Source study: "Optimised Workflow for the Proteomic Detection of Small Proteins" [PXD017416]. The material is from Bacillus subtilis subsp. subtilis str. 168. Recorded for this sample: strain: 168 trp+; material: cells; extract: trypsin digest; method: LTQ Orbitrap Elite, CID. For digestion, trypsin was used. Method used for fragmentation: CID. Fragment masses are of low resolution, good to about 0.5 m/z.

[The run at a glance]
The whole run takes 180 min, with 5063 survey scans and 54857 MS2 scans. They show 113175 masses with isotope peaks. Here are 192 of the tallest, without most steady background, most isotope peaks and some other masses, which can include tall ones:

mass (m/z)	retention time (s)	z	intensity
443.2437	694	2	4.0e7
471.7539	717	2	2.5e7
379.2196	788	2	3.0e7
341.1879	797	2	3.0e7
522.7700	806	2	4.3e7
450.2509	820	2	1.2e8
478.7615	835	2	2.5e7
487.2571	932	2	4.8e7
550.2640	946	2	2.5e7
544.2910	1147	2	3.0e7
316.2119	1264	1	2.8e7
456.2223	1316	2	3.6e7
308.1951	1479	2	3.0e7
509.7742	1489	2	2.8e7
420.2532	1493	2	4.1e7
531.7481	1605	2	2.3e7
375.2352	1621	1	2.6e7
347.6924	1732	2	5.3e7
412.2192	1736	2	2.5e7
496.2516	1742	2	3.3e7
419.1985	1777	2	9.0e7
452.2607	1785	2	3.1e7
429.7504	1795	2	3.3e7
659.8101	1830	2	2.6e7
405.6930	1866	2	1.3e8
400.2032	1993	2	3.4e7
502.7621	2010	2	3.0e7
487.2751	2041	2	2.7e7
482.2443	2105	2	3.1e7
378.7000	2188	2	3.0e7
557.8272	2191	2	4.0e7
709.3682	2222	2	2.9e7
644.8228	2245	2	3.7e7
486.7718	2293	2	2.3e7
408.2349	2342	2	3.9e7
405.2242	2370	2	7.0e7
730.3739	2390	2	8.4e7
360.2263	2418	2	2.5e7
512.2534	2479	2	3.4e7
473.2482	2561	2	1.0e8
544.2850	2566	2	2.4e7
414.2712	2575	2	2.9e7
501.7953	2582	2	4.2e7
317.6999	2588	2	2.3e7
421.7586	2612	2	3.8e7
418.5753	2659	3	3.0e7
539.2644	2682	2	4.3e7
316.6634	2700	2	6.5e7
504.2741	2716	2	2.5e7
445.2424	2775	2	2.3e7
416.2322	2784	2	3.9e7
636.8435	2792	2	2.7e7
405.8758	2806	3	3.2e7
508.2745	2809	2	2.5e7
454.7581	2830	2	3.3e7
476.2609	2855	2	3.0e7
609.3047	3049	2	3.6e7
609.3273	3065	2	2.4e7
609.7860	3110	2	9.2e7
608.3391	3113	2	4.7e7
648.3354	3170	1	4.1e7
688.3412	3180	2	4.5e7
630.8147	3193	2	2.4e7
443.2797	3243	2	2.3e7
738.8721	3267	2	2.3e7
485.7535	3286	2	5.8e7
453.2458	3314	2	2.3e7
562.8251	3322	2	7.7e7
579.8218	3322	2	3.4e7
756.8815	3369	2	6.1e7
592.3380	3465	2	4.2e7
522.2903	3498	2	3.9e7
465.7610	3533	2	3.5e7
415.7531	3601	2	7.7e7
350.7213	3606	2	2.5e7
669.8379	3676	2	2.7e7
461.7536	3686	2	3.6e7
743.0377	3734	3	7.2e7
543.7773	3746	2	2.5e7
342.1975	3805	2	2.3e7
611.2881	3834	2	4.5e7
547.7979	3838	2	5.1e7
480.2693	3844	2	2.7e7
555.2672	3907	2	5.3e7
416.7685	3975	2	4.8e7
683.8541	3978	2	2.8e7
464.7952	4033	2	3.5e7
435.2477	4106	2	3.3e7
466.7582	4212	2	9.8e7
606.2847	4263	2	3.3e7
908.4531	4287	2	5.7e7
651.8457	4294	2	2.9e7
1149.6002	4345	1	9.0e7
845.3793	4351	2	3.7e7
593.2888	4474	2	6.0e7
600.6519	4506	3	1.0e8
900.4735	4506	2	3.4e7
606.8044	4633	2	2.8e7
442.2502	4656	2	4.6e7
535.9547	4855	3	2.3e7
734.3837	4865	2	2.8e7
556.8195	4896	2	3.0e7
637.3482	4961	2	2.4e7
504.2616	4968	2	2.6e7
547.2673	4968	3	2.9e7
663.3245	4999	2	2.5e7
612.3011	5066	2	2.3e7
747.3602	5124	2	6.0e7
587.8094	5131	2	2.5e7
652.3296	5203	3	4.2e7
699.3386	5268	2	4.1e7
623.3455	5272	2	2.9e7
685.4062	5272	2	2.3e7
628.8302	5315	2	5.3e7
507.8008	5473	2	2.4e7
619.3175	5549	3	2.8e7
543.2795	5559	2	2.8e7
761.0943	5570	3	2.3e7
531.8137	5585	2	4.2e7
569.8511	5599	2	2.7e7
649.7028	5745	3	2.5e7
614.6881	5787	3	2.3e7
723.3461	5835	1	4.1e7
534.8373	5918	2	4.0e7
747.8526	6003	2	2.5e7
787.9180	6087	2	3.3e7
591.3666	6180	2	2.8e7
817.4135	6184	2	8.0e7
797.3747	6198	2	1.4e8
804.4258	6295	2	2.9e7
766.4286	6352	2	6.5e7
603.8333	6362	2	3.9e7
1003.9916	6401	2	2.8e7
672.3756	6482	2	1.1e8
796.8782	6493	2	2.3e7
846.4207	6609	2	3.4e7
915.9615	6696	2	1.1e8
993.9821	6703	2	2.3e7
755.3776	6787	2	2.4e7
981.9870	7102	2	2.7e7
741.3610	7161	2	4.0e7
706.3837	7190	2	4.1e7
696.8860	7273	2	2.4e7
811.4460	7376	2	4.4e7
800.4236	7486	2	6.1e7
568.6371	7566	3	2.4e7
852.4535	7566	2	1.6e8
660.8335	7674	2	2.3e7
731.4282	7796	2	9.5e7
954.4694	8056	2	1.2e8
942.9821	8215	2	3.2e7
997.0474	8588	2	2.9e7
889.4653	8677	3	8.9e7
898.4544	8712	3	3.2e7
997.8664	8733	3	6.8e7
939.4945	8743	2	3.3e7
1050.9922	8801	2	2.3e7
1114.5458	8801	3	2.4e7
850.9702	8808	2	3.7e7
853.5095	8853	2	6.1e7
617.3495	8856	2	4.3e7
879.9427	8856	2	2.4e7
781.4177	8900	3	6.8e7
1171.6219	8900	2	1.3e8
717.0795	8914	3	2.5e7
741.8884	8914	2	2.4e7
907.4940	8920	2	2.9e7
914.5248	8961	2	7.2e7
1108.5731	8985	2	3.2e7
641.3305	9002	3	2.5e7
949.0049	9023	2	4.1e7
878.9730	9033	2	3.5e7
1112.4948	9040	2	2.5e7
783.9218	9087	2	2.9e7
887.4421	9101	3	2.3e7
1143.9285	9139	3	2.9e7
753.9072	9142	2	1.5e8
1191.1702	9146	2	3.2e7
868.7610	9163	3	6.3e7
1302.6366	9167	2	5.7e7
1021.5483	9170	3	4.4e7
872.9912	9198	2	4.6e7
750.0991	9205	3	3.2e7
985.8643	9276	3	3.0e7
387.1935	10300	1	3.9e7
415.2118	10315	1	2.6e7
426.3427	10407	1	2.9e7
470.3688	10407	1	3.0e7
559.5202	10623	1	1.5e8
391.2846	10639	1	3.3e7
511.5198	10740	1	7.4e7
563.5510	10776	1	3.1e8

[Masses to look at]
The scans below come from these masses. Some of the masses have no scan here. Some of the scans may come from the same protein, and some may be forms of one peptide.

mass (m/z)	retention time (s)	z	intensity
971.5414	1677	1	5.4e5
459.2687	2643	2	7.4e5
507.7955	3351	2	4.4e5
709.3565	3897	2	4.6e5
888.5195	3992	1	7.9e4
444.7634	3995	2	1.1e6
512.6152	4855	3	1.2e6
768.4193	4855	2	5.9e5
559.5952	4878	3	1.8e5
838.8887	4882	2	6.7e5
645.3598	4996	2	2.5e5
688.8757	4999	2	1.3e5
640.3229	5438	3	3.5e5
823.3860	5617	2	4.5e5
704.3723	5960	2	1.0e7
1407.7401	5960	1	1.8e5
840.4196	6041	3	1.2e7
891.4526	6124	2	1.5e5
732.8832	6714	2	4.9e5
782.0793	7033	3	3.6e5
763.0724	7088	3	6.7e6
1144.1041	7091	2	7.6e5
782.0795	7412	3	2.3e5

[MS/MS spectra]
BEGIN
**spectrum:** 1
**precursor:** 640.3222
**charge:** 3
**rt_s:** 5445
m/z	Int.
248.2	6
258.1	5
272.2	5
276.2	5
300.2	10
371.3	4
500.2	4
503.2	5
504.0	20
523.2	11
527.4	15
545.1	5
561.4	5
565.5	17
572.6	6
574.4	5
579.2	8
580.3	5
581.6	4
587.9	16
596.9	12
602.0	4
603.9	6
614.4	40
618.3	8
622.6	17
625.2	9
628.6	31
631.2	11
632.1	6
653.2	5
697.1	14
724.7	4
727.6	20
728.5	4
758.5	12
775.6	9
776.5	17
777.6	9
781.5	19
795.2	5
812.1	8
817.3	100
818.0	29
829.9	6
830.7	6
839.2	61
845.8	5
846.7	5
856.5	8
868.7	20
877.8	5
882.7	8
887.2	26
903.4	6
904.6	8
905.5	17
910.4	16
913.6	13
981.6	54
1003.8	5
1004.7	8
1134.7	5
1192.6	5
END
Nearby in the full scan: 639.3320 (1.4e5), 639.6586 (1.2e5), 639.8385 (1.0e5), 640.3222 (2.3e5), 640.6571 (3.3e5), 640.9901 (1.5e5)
Best candidate: HFEESGAFTGEISPVALK
Match confidence: very strong, 99%
Protein: Triosephosphate isomerase (tpiA, P27876)
Peaks accounted for: b4^2+ at 272.2, b9^2+ at 504.0, y5 at 527.4, b11-H2O^2+ at 587.9, b11^2+ at 596.9, y6 at 614.4, b13^2+ at 697.1, y7 at 727.6, y7 iso1 at 728.5, b7 at 758.5, b15^2+ at 795.2, y8 at 856.5, b17^2+ at 887.2, b8 at 905.5, y9 at 913.6, b11 at 1192.6

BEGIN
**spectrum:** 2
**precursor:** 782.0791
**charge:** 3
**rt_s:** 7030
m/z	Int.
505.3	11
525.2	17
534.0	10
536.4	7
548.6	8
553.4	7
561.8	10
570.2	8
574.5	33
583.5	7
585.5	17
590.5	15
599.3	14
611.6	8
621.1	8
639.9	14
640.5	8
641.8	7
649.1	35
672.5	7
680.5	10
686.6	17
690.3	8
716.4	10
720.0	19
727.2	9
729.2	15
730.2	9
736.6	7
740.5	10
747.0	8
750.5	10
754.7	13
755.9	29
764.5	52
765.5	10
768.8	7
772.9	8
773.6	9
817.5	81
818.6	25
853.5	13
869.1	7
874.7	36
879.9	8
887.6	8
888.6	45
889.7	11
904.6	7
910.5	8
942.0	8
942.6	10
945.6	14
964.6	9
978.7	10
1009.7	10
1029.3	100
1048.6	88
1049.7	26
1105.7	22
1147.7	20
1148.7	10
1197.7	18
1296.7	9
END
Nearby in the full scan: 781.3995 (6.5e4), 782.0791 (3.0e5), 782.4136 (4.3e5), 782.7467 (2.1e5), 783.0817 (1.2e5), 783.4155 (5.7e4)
Best candidate: SSIPAADKAE[Carbamidomethyl]AVVC[Carbamidomethyl]APALFLEK
Match confidence: very weak, 15%
Close rivals: SSIPAAD[Carbamidomethyl]KAEAVVC[Carbamidomethyl]APALFLEK (very weak, 10%); SSIPAADK[Carbamidomethyl]AEAVVC[Carbamidomethyl]APALFLEK (very weak, 10%)
The site of the modification is ambiguous.
Protein: Triosephosphate isomerase (tpiA, P27876), if the peptide is right
Peaks accounted for under the best match: y4 at 536.4, y10^2+ at 574.5, b12-H2O^2+ at 590.5, b12^2+ at 599.3, b13-H2O^2+ at 639.9, b13^2+ at 649.1, b14-H2O^2+ at 720.0, b14^2+ at 729.2, b15^2+ at 764.5, y7 at 817.5, y7 iso1 at 818.6, y8 at 888.6, y8 iso1 at 889.7, b19^2+ at 978.7, y19^2+ at 1029.3, y9 at 1048.6, y9 iso1 at 1049.7, y10 at 1147.7, y10 iso1 at 1148.7, b12 at 1197.7, b13 at 1296.7

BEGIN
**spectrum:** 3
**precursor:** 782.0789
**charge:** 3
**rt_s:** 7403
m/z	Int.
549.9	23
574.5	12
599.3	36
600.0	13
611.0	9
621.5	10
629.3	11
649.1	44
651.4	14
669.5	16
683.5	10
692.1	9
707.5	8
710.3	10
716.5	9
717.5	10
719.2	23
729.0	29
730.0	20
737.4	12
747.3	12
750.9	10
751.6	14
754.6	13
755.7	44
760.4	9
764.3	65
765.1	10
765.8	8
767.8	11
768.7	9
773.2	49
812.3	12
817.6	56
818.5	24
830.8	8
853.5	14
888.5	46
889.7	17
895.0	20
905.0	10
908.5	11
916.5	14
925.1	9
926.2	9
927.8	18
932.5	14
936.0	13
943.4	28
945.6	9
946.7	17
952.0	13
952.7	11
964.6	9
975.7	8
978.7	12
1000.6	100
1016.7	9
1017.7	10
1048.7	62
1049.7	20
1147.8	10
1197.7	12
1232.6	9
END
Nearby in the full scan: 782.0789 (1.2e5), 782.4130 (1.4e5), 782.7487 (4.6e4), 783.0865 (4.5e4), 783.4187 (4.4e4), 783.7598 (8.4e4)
Best candidate: [Carbamidomethyl]-SSIPAADKAEAVVC[Carbamidomethyl]APALFLEK
Match confidence: weak, 55%
Protein: Triosephosphate isomerase (tpiA, P27876), if the peptide is right
Peaks accounted for: b11^2+ at 549.9, b12^2+ at 599.3, b13^2+ at 649.1, b14^2+ at 729.0, b15-H2O^2+ at 755.7, b15^2+ at 764.3, y7 at 817.6, y7 iso1 at 818.5, y8 at 888.5, y8 iso1 at 889.7, b18^2+ at 905.0, y17^2+ at 916.5, b19^2+ at 978.7, y19^2+ at 1000.6, y9 at 1048.7, y9 iso1 at 1049.7, y10 at 1147.8, b12 at 1197.7

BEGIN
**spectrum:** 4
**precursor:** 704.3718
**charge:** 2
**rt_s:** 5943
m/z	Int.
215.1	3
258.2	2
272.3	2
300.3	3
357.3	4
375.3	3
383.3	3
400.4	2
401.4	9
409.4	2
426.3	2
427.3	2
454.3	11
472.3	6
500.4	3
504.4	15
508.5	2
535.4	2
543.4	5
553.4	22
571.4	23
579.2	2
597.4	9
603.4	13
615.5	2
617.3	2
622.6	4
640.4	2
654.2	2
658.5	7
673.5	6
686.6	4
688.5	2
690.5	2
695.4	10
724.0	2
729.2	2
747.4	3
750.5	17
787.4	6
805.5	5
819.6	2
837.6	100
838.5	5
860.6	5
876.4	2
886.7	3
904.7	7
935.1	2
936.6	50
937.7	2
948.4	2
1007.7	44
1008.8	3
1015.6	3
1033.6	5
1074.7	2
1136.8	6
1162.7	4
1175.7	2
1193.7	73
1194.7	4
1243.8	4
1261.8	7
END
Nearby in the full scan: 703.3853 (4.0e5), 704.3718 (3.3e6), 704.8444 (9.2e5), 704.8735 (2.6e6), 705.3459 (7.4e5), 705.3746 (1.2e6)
Best candidate: TLGEAVSFVEEVK
Match confidence: very strong, 99%
Protein: Triosephosphate isomerase (tpiA, P27876)
Peaks accounted for: b2 at 215.1, b3 at 272.3, y3-H2O at 357.3, y3 at 375.3, b4-H2O at 383.3, b4 at 401.4, b5-H2O at 454.3, b5 at 472.3, y4 at 504.4, a6 at 543.4, b6-H2O at 553.4, b6 at 571.4, y11^2+ at 597.4, y5 at 603.4, b7-H2O at 640.4, b7 at 658.5, p-H2O^2+ at 695.4, y6 at 750.5, b8-H2O at 787.4, b8 at 805.5, y7-H2O at 819.6, y7 at 837.6, y7 iso1 at 838.5, b9-H2O at 886.7, b9 at 904.7, y8 at 936.6, y8 iso1 at 937.7, y9 at 1007.7, y9 iso1 at 1008.8, b10-H2O at 1015.6, b10 at 1033.6, y10 at 1136.8, b11 at 1162.7, y11-H2O at 1175.7, y11 at 1193.7, y11 iso1 at 1194.7, b12-H2O at 1243.8, b12 at 1261.8

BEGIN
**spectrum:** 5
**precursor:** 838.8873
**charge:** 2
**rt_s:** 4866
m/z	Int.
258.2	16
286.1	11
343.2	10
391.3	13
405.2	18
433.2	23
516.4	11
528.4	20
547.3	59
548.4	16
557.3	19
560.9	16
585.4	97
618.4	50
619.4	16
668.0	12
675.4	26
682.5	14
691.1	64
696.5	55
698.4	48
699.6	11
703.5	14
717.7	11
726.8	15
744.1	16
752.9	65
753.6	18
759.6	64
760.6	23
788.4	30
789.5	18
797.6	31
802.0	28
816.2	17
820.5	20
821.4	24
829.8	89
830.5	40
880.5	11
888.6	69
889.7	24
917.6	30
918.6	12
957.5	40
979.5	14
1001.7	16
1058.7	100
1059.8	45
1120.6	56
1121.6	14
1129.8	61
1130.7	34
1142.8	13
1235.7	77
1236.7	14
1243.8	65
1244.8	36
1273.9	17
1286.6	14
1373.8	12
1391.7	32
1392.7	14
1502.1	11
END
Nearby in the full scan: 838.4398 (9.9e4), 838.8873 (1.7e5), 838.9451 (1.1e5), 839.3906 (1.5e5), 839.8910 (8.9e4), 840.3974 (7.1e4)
Best candidate: [Carbamidomethyl]-DLGVDYC[Carbamidomethyl]VIGHSER
Match confidence: strong, 85%
Protein: Triosephosphate isomerase (tpiA, P27876)
Peaks accounted for: a2 at 258.2, b2 at 286.1, b3 at 343.2, y3 at 391.3, y4 at 528.4, b5 at 557.3, y9^2+ at 560.9, y5 at 585.4, y10^2+ at 618.4, y11^2+ at 668.0, y12^2+ at 696.5, y6 at 698.4, y6 iso1 at 699.6, y13-H2O^2+ at 744.1, y13^2+ at 752.9, y7 at 797.6, p-H2O^2+ at 829.8, b7 at 880.5, y8 at 957.5, b8 at 979.5, y9 at 1120.6, y9 iso1 at 1121.6, y10 at 1235.7, y10 iso1 at 1236.7, b11 at 1286.6, b12 or y12-H2O at 1373.8, y12 at 1391.7, y12 iso1 at 1392.7

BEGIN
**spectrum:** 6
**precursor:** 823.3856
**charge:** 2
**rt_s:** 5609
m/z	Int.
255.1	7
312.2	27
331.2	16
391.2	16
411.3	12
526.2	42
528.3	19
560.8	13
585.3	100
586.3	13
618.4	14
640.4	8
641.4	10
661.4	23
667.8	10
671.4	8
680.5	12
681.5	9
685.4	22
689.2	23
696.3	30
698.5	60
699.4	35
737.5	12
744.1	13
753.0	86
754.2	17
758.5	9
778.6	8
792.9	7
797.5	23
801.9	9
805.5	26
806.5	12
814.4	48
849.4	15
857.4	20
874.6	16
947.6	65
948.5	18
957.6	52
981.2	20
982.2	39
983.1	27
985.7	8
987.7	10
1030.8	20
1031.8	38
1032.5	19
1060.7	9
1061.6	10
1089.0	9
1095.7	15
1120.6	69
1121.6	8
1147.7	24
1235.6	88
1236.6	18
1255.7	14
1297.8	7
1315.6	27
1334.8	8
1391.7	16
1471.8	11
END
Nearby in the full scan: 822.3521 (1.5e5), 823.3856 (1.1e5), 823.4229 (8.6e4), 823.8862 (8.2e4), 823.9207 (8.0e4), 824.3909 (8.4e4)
Against scan 5, the neutral mass is about 31.00 Da lighter. Recurring here: scan 5's y8, y9, y9^2+, y10, y10^2+, y12, y12^2+ and y13^2+. Moved by the same mass: that scan's b2 to 255.1, b3 to 312.2, b5 to 526.2, b7 to 849.4, b8 to 948.5.
Best candidate: [Delta:H(2)C(2)]-DLGVDYC[Carbamidomethyl]VIGHSER
Match confidence: strong, 90%
Protein: Triosephosphate isomerase (tpiA, P27876)
Peaks accounted for: b2 at 255.1, b3 at 312.2, y3 at 391.2, b4 at 411.3, b5 at 526.2, y4 at 528.3, y9^2+ at 560.8, y5 at 585.3, y5 iso1 at 586.3, y10^2+ at 618.4, a6 at 661.4, b6-H2O at 671.4, y12^2+ at 696.3, y6 at 698.5, y6 iso1 at 699.4, y13-H2O^2+ at 744.1, y13^2+ at 753.0, y7 at 797.5, p-H2O^2+ at 814.4, b7 at 849.4, b8 at 948.5, y8 at 957.6, b9 at 1061.6, y9 at 1120.6, y9 iso1 at 1121.6, y10 at 1235.6, y10 iso1 at 1236.6, b11 at 1255.7, y11 at 1334.8, y12 at 1391.7, b13 at 1471.8

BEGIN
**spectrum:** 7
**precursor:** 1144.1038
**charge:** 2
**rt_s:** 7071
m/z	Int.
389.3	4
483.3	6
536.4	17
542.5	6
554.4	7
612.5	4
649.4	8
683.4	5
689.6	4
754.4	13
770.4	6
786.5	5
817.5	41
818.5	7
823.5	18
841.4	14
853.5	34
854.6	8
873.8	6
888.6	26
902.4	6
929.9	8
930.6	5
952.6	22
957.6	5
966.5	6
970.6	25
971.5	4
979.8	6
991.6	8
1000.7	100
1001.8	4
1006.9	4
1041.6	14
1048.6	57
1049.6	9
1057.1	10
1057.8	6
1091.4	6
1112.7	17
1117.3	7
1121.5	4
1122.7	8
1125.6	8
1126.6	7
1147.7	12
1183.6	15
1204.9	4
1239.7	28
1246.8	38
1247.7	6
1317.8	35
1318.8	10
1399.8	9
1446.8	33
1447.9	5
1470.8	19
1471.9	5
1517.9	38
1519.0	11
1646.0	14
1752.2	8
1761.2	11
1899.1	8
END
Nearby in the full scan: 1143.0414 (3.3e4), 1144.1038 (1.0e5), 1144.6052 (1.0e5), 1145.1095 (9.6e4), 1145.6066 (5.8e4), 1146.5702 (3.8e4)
Best candidate: SSIPAADKAEAVVC[Carbamidomethyl]APALFLEK
Match confidence: very strong, 99%
Protein: Triosephosphate isomerase (tpiA, P27876)
Peaks accounted for: y3 at 389.3, y4 at 536.4, y5 at 649.4, b8 at 770.4, y7 at 817.5, y7 iso1 at 818.5, b9-H2O at 823.5, b9 at 841.4, y8 at 888.6, b10-H2O at 952.6, b10 at 970.6, b10 iso1 at 971.5, y19-H2O^2+ at 991.6, y19^2+ at 1000.7, b11 at 1041.6, y9 at 1048.6, y9 iso1 at 1049.6, y20^2+ at 1057.1, a12 at 1112.7, b12-H2O at 1122.7, y10 at 1147.7, b13 at 1239.7, y11 at 1246.8, y11 iso1 at 1247.7, y12 at 1317.8, y12 iso1 at 1318.8, b14 at 1399.8, y13 at 1446.8, y13 iso1 at 1447.9, b15 at 1470.8, b15 iso1 at 1471.9, y14 at 1517.9, y14 iso1 at 1519.0, y15 at 1646.0, y16 at 1761.2, b19 at 1899.1

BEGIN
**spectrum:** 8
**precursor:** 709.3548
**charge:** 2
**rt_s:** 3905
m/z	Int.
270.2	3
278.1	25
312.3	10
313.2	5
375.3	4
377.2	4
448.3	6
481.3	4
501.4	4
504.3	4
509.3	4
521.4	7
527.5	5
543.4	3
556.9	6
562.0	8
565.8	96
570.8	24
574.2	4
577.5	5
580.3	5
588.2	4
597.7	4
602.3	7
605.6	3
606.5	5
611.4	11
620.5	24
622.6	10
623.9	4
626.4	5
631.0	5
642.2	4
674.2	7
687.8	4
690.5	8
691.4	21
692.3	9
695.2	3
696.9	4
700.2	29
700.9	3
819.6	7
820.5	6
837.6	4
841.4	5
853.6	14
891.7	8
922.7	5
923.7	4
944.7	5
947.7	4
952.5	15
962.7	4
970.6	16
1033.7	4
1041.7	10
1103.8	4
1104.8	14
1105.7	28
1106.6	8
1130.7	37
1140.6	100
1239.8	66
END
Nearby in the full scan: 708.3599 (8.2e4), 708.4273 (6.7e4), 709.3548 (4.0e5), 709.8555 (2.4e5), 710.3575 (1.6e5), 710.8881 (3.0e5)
Relative to scan 7, the neutral mass is about 869.50 Da lighter. The peaks in common include scan 7's b9, b10, b11 and b13. Moved by the same mass: that scan's y10 to 278.1 (y2 here), y11 to 377.2 (y3 here), y12 to 448.3 (y4 here), y13 to 577.5 (y5 here), y16 to 891.7 (y8 here).
Best candidate: SSIPAADKAEAVVC[Carbamidomethyl]
Match confidence: very strong, 99%
Protein: Triosephosphate isomerase (tpiA, P27876)
Peaks accounted for: b3-H2O at 270.2, y2 at 278.1, y3 at 377.2, y4 at 448.3, b6 at 527.5, y11^2+ at 565.8, y5 at 577.5, b13^2+ at 620.5, y12^2+ at 622.6, b9 at 841.4, y8 at 891.7, y9-H2O at 944.7, b10-H2O at 952.5, y9 at 962.7, b10 at 970.6, y10 at 1033.7, b11 at 1041.7, y11 at 1130.7, b12 at 1140.6, b13 at 1239.8

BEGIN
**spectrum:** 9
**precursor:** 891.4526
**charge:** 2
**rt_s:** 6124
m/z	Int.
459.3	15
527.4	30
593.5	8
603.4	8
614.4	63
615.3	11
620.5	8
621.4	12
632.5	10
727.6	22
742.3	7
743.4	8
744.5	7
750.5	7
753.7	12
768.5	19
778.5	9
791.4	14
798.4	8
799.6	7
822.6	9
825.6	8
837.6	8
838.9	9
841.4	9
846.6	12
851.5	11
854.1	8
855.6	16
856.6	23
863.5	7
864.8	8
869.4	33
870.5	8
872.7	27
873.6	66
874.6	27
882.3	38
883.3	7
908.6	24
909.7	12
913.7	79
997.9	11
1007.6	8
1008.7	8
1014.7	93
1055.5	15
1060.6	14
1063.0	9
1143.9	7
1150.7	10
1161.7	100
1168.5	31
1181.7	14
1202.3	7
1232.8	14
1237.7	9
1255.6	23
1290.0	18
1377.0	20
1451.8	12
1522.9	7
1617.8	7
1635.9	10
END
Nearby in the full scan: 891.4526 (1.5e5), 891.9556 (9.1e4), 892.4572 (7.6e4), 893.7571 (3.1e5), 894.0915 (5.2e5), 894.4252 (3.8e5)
Relative to scan 1, this peptide measures about 137.05 Da lighter. Shared peaks include that scan's y5, y6, y7, y8 and y9. Shifted by that mass: that scan's b7 to 621.4 (b6 here), b8 to 768.5 (b7 here), b11 to 1055.5 (b10 here).
Best candidate: FEESGAFTGEISPVALK
Match confidence: very strong, 99%
Protein: Triosephosphate isomerase (tpiA, P27876)
Peaks accounted for: y5 at 527.4, b6-H2O at 603.4, y6 at 614.4, y6 iso1 at 615.3, b6 at 621.4, y7 at 727.6, b7-H2O at 750.5, y15^2+ at 753.7, b7 at 768.5, a8 at 841.4, b8-H2O at 851.5, y8 at 856.6, b8 at 869.4, b8 iso1 at 870.5, p-H2O^2+ at 882.3, y9 at 913.7, y10 at 1014.7, b10 at 1055.5, y11-H2O at 1143.9, b11-H2O at 1150.7, y11 at 1161.7, b11 at 1168.5, y12 at 1232.8, b12-H2O at 1237.7, b12 at 1255.6, b14 at 1451.8, b15 at 1522.9, b16-H2O at 1617.8, b16 at 1635.9

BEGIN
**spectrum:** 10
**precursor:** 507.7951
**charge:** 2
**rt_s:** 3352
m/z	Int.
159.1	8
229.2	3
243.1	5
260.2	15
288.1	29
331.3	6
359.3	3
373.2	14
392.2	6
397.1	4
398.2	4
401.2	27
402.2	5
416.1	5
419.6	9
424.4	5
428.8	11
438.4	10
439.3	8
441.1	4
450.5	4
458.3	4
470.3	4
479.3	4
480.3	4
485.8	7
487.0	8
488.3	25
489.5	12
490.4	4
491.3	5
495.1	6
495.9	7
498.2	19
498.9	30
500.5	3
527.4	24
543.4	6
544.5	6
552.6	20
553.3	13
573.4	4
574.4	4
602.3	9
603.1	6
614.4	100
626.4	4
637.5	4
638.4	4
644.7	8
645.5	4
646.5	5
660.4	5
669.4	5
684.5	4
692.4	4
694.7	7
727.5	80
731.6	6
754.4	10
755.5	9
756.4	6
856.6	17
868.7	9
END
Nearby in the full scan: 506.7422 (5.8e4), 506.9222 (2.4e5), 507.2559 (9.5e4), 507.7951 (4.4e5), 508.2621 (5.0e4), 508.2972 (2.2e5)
Against scan 9, the neutral mass is about 767.31 Da lighter. Recurring here: that scan's y5, y6, y7 and y8. Shifted by that mass: that scan's b10 to 288.1 (b3 here), b11 to 401.2 (b4 here), b12 to 488.3 (b5 here), b14 to 684.5 (b7 here), b16 to 868.7 (b9 here).
Best candidate: TGEISPVALK
Match confidence: very strong, 99%
Protein: Triosephosphate isomerase (tpiA, P27876)
Peaks accounted for: b2 at 159.1, y2 or a3 at 260.2, b3 at 288.1, y3 at 331.3, a4 at 373.2, b4 at 401.2, b4 iso1 at 402.2, y8^2+ at 428.8, b5-H2O at 470.3, b5 at 488.3, p-H2O^2+ at 498.9, y5 at 527.4, y6 at 614.4, b7 at 684.5, y7 at 727.5, y8 at 856.6, b9 at 868.7

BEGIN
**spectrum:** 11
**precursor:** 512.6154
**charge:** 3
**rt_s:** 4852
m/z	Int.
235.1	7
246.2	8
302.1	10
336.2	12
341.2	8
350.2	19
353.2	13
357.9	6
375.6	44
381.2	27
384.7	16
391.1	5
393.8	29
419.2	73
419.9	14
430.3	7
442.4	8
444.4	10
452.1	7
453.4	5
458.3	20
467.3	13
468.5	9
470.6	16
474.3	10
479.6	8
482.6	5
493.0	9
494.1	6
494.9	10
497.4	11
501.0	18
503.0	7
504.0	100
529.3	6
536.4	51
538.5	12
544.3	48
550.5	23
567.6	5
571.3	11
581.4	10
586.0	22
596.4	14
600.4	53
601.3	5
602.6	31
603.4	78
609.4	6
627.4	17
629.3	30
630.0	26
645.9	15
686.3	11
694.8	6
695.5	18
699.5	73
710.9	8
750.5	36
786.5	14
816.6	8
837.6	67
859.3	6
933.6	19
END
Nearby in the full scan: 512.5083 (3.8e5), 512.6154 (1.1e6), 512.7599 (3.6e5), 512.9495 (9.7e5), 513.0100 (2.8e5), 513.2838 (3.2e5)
Compared with scan 4, this peptide measures about 128.10 Da heavier. Shared peaks include scan 4's y3, y5, y6 and y7. Shifted by that mass: scan 4's b4 to 529.3 (b5 here), b5 to 600.4 (b6 here), b6 to 699.5 (b7 here), b7 to 786.5 (b8 here), b8 to 933.6 (b9 here).
Best candidate: KTLGEAVSFVEEVK
Match confidence: very strong, 99%
Protein: Triosephosphate isomerase (tpiA, P27876)
Peaks accounted for: y2 at 246.2, b7^2+ at 350.2, y3 at 375.6, b8^2+ at 393.8, y7^2+ at 419.2, b9^2+ at 467.3, b5 at 529.3, b11^2+ at 581.4, b6 at 600.4, b6 iso1 at 601.3, y5 at 603.4, b12^2+ at 645.9, b13^2+ or y13-H2O^2+ at 695.5, b7 at 699.5, y6 at 750.5, b8 at 786.5, y7 at 837.6, b9 at 933.6

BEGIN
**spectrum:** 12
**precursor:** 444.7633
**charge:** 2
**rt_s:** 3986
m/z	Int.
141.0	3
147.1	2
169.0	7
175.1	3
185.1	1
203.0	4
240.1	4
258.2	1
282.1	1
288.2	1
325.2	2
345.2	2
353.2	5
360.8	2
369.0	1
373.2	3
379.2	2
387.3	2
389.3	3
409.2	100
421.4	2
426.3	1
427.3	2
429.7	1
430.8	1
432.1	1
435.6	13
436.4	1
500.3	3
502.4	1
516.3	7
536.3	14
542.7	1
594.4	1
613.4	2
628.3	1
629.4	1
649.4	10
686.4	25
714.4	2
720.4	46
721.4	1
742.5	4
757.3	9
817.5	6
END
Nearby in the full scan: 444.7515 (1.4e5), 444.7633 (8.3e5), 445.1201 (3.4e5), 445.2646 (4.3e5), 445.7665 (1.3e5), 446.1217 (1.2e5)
Against scan 7, the neutral mass is about 1398.68 Da lighter. Shared peaks include that scan's y3, y4, y5 and y7. Shifted by that mass: scan 7's b19 to 500.3 (b5 here).
Best candidate: APALFLEK
Match confidence: very strong, 99%
Protein: Triosephosphate isomerase (tpiA, P27876)
Peaks accounted for: a2 at 141.0, b2 at 169.0, b3 at 240.1, b4 at 353.2, y3 at 389.3, y7^2+ at 409.2, p-H2O^2+ at 435.6, b5 at 500.3, y4 at 536.3, y5 at 649.4, y6 at 720.4, y6 iso1 at 721.4, b7 at 742.5, y7 at 817.5

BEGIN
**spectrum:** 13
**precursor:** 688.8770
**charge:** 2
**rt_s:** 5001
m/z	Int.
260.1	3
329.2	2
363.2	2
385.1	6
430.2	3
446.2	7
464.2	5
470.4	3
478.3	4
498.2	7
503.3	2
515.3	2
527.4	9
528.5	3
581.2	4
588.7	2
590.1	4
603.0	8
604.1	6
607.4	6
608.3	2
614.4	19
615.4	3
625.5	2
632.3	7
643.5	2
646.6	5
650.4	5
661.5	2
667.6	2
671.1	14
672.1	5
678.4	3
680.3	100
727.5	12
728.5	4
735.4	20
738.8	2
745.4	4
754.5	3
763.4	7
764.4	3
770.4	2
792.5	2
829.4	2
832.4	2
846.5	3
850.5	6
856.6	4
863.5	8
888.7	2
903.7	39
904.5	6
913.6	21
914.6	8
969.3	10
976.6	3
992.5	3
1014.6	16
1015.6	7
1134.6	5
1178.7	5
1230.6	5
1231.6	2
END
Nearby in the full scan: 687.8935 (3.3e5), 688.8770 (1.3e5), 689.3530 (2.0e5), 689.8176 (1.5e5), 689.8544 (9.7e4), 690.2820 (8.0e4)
Relative to scan 10, this peptide measures about 362.16 Da heavier. Recurring here: that scan's y5, y6, y7 and y8. Shifted by that mass: that scan's b3 to 650.4 (b7 here), b4 to 763.4 (b8 here), b5 to 850.5 (b9 here), b9 to 1230.6 (b13 here).
Best candidate: SGAFTGEISPVALK
Match confidence: very strong, 99%
Protein: Triosephosphate isomerase (tpiA, P27876)
Peaks accounted for: y2 at 260.1, b4 at 363.2, y4 at 430.2, b5-H2O at 446.2, b5 at 464.2, b6-H2O at 503.3, y5 at 527.4, y5 iso1 at 528.5, y6 at 614.4, y6 iso1 at 615.4, b7-H2O at 632.3, b7 at 650.4, p-H2O^2+ at 680.3, y7 at 727.5, y7 iso1 at 728.5, a8 at 735.4, b8-H2O at 745.4, b8 at 763.4, b8 iso1 at 764.4, b9-H2O at 832.4, b9 at 850.5, y8 at 856.6, y9 at 913.6, y9 iso1 at 914.6, y10 at 1014.6, y10 iso1 at 1015.6, b13 at 1230.6, b13 iso1 at 1231.6

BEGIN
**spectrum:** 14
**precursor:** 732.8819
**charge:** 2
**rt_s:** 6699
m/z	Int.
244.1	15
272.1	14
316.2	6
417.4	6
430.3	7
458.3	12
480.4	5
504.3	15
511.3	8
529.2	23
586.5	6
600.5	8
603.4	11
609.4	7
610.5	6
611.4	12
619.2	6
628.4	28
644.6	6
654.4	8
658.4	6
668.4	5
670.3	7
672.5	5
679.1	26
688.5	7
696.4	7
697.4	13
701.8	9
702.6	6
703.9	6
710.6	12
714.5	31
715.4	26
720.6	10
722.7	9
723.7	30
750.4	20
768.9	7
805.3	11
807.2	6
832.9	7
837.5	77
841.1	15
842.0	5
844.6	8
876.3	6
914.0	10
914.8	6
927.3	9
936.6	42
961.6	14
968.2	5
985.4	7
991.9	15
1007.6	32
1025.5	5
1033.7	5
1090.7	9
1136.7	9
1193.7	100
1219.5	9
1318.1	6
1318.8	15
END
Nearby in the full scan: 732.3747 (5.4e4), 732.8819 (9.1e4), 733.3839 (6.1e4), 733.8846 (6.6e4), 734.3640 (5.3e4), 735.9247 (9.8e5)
Against scan 4, the neutral mass is about 57.02 Da heavier. The peaks in common include that scan's y4, y5, y6, y7, y8, y9, y10 and y11. Shifted by that mass: scan 4's b4 to 458.3, b5 to 529.2, b6 to 628.4, b7 to 715.4, b9 to 961.6.
Best candidate: [Carbamidomethyl]-TLGEAVSFVEEVK
Match confidence: moderate, 65%
Protein: Triosephosphate isomerase (tpiA, P27876), if the peptide is right
Peaks accounted for: a2 at 244.1, a4 at 430.3, b4 at 458.3, y4 at 504.3, b5-H2O at 511.3, b5 at 529.2, y5-NH3 at 586.5, y5 at 603.4, b6 at 628.4, b7-H2O at 697.4, b7 at 715.4, p-H2O^2+ at 723.7, y6 at 750.4, y7 at 837.5, b8-H2O at 844.6, y8 at 936.6, b9 at 961.6, y9 at 1007.6, b10 at 1090.7, y10 at 1136.7, y11 at 1193.7, b11 at 1219.5, b12 at 1318.8

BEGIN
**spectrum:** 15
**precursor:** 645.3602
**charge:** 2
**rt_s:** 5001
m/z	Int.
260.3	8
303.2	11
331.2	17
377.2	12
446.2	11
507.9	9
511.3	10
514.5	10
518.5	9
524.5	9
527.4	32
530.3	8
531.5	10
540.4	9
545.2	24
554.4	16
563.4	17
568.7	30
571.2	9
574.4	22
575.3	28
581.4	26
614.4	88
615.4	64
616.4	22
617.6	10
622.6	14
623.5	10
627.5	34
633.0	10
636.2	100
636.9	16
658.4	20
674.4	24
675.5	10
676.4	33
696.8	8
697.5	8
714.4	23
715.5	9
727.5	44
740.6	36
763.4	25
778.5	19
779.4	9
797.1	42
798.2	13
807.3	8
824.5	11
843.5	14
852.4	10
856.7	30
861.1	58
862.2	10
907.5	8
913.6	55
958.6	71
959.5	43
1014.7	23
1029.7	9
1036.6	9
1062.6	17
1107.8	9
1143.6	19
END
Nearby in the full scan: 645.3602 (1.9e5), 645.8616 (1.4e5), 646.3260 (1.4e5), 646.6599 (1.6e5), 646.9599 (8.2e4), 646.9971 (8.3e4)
Against scan 13, the neutral mass is about 87.03 Da lighter. The peaks in common include scan 13's y2, y5, y6, y7, y8, y9 and y10. Moved by the same mass: scan 13's b5 to 377.2 (b4 here), b7 to 563.4 (b6 here), b8 to 676.4 (b7 here), b9 to 763.4 (b8 here), b13 to 1143.6 (b12 here).
Best candidate: GAFTGEISPVALK
Match confidence: very strong, 99%
Protein: Triosephosphate isomerase (tpiA, P27876)
Peaks accounted for: y2 at 260.3, y3 at 331.2, b4 at 377.2, y10^2+ at 507.9, y5 at 527.4, b6-H2O at 545.2, b6 at 563.4, y11^2+ at 581.4, y6 at 614.4, p-H2O^2+ at 636.2, b7-H2O at 658.4, b7 at 676.4, y7 at 727.5, b8 at 763.4, y8 at 856.7, y9 at 913.6, y10 at 1014.7, b12 at 1143.6

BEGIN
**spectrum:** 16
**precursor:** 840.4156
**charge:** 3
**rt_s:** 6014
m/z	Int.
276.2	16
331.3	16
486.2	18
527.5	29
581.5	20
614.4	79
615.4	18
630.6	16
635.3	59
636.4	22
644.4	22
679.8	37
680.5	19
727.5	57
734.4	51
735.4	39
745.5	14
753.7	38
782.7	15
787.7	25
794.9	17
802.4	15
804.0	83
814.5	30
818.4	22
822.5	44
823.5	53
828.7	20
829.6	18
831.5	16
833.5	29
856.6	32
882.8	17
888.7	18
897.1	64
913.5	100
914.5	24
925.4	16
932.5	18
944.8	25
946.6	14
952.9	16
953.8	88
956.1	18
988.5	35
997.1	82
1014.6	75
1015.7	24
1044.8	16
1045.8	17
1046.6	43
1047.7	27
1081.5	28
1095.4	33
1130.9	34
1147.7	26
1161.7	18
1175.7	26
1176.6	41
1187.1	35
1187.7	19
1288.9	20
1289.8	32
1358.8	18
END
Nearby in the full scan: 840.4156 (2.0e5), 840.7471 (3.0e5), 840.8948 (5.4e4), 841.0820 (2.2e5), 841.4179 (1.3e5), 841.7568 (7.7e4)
Compared with scan 1, the neutral mass is about 600.28 Da heavier. Recurring here: scan 1's y5, y6, y7, y8 and y9. Shifted by that mass, divided by the ion's charge: scan 1's b9^2+ to 804.0 (b15^2+ here), b11^2+ to 897.1 (b17^2+ here), b13^2+ to 997.1 (b19^2+ here), b15^2+ to 1095.4 (b21^2+ here), b17^2+ to 1187.1 (b23^2+ here).
Best candidate: VGAQNMHFEESGAFTGEISPVALK
Match confidence: very strong, 99%
Protein: Triosephosphate isomerase (tpiA, P27876)
Peaks accounted for: y3 at 331.3, y5 at 527.5, y11^2+ at 581.5, y6 at 614.4, y6 iso1 at 615.4, b12-H2O^2+ at 635.3, b12^2+ at 644.4, b13^2+ at 679.8, y7 at 727.5, y15^2+ or b14^2+ at 753.7, b15-H2O^2+ at 794.9, b15^2+ at 804.0, b16-H2O^2+ at 823.5, y8 at 856.6, b17^2+ at 897.1, y9 at 913.5, y9 iso1 at 914.5, b18^2+ at 953.8, b19^2+ at 997.1, y10 at 1014.6, y10 iso1 at 1015.7, b20^2+ at 1045.8, b21^2+ at 1095.4, b22^2+ at 1130.9, y11 at 1161.7, b23^2+ at 1187.1, y13 at 1289.8, y14-H2O or b13 at 1358.8

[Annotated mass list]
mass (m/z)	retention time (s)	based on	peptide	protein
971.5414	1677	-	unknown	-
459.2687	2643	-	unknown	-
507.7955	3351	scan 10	TGEISPVALK	tpiA
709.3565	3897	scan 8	SSIPAADKAEAVVC[Carbamidomethyl]	tpiA
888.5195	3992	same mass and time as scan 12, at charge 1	APALFLEK	tpiA
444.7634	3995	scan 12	APALFLEK	tpiA
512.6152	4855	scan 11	KTLGEAVSFVEEVK	tpiA
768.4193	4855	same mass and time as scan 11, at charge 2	KTLGEAVSFVEEVK	tpiA
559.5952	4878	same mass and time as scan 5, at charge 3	[Carbamidomethyl]-DLGVDYC[Carbamidomethyl]VIGHSER	tpiA
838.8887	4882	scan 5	[Carbamidomethyl]-DLGVDYC[Carbamidomethyl]VIGHSER	tpiA
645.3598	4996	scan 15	GAFTGEISPVALK	tpiA
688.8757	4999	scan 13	SGAFTGEISPVALK	tpiA
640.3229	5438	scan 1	HFEESGAFTGEISPVALK	tpiA
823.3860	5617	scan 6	[Delta:H(2)C(2)]-DLGVDYC[Carbamidomethyl]VIGHSER	tpiA
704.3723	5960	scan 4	TLGEAVSFVEEVK	tpiA
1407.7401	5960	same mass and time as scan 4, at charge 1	TLGEAVSFVEEVK	tpiA
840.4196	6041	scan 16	VGAQNMHFEESGAFTGEISPVALK	tpiA
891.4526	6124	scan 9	FEESGAFTGEISPVALK	tpiA
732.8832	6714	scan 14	[Carbamidomethyl]-TLGEAVSFVEEVK (uncertain)	tpiA, if the peptide is right
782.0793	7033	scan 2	SSIPAADKAE[Carbamidomethyl]AVVC[Carbamidomethyl]APALFLEK (only a guess)	tpiA, if the peptide is right
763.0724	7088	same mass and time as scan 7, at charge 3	SSIPAADKAEAVVC[Carbamidomethyl]APALFLEK	tpiA
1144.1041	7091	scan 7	SSIPAADKAEAVVC[Carbamidomethyl]APALFLEK	tpiA
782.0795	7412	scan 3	[Carbamidomethyl]-SSIPAADKAEAVVC[Carbamidomethyl]APALFLEK (uncertain)	tpiA, if the peptide is right

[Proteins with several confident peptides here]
- Scans 1, 4, 5, 6, 7, 8, 9, 10, 11, 12, 13, 15 and 16: 12 peptides of Triosephosphate isomerase (tpiA, P27876). These scans cover residues 14-49 and 61-98 of its 253 residues. Scans 2, 3 and 14 may belong here too.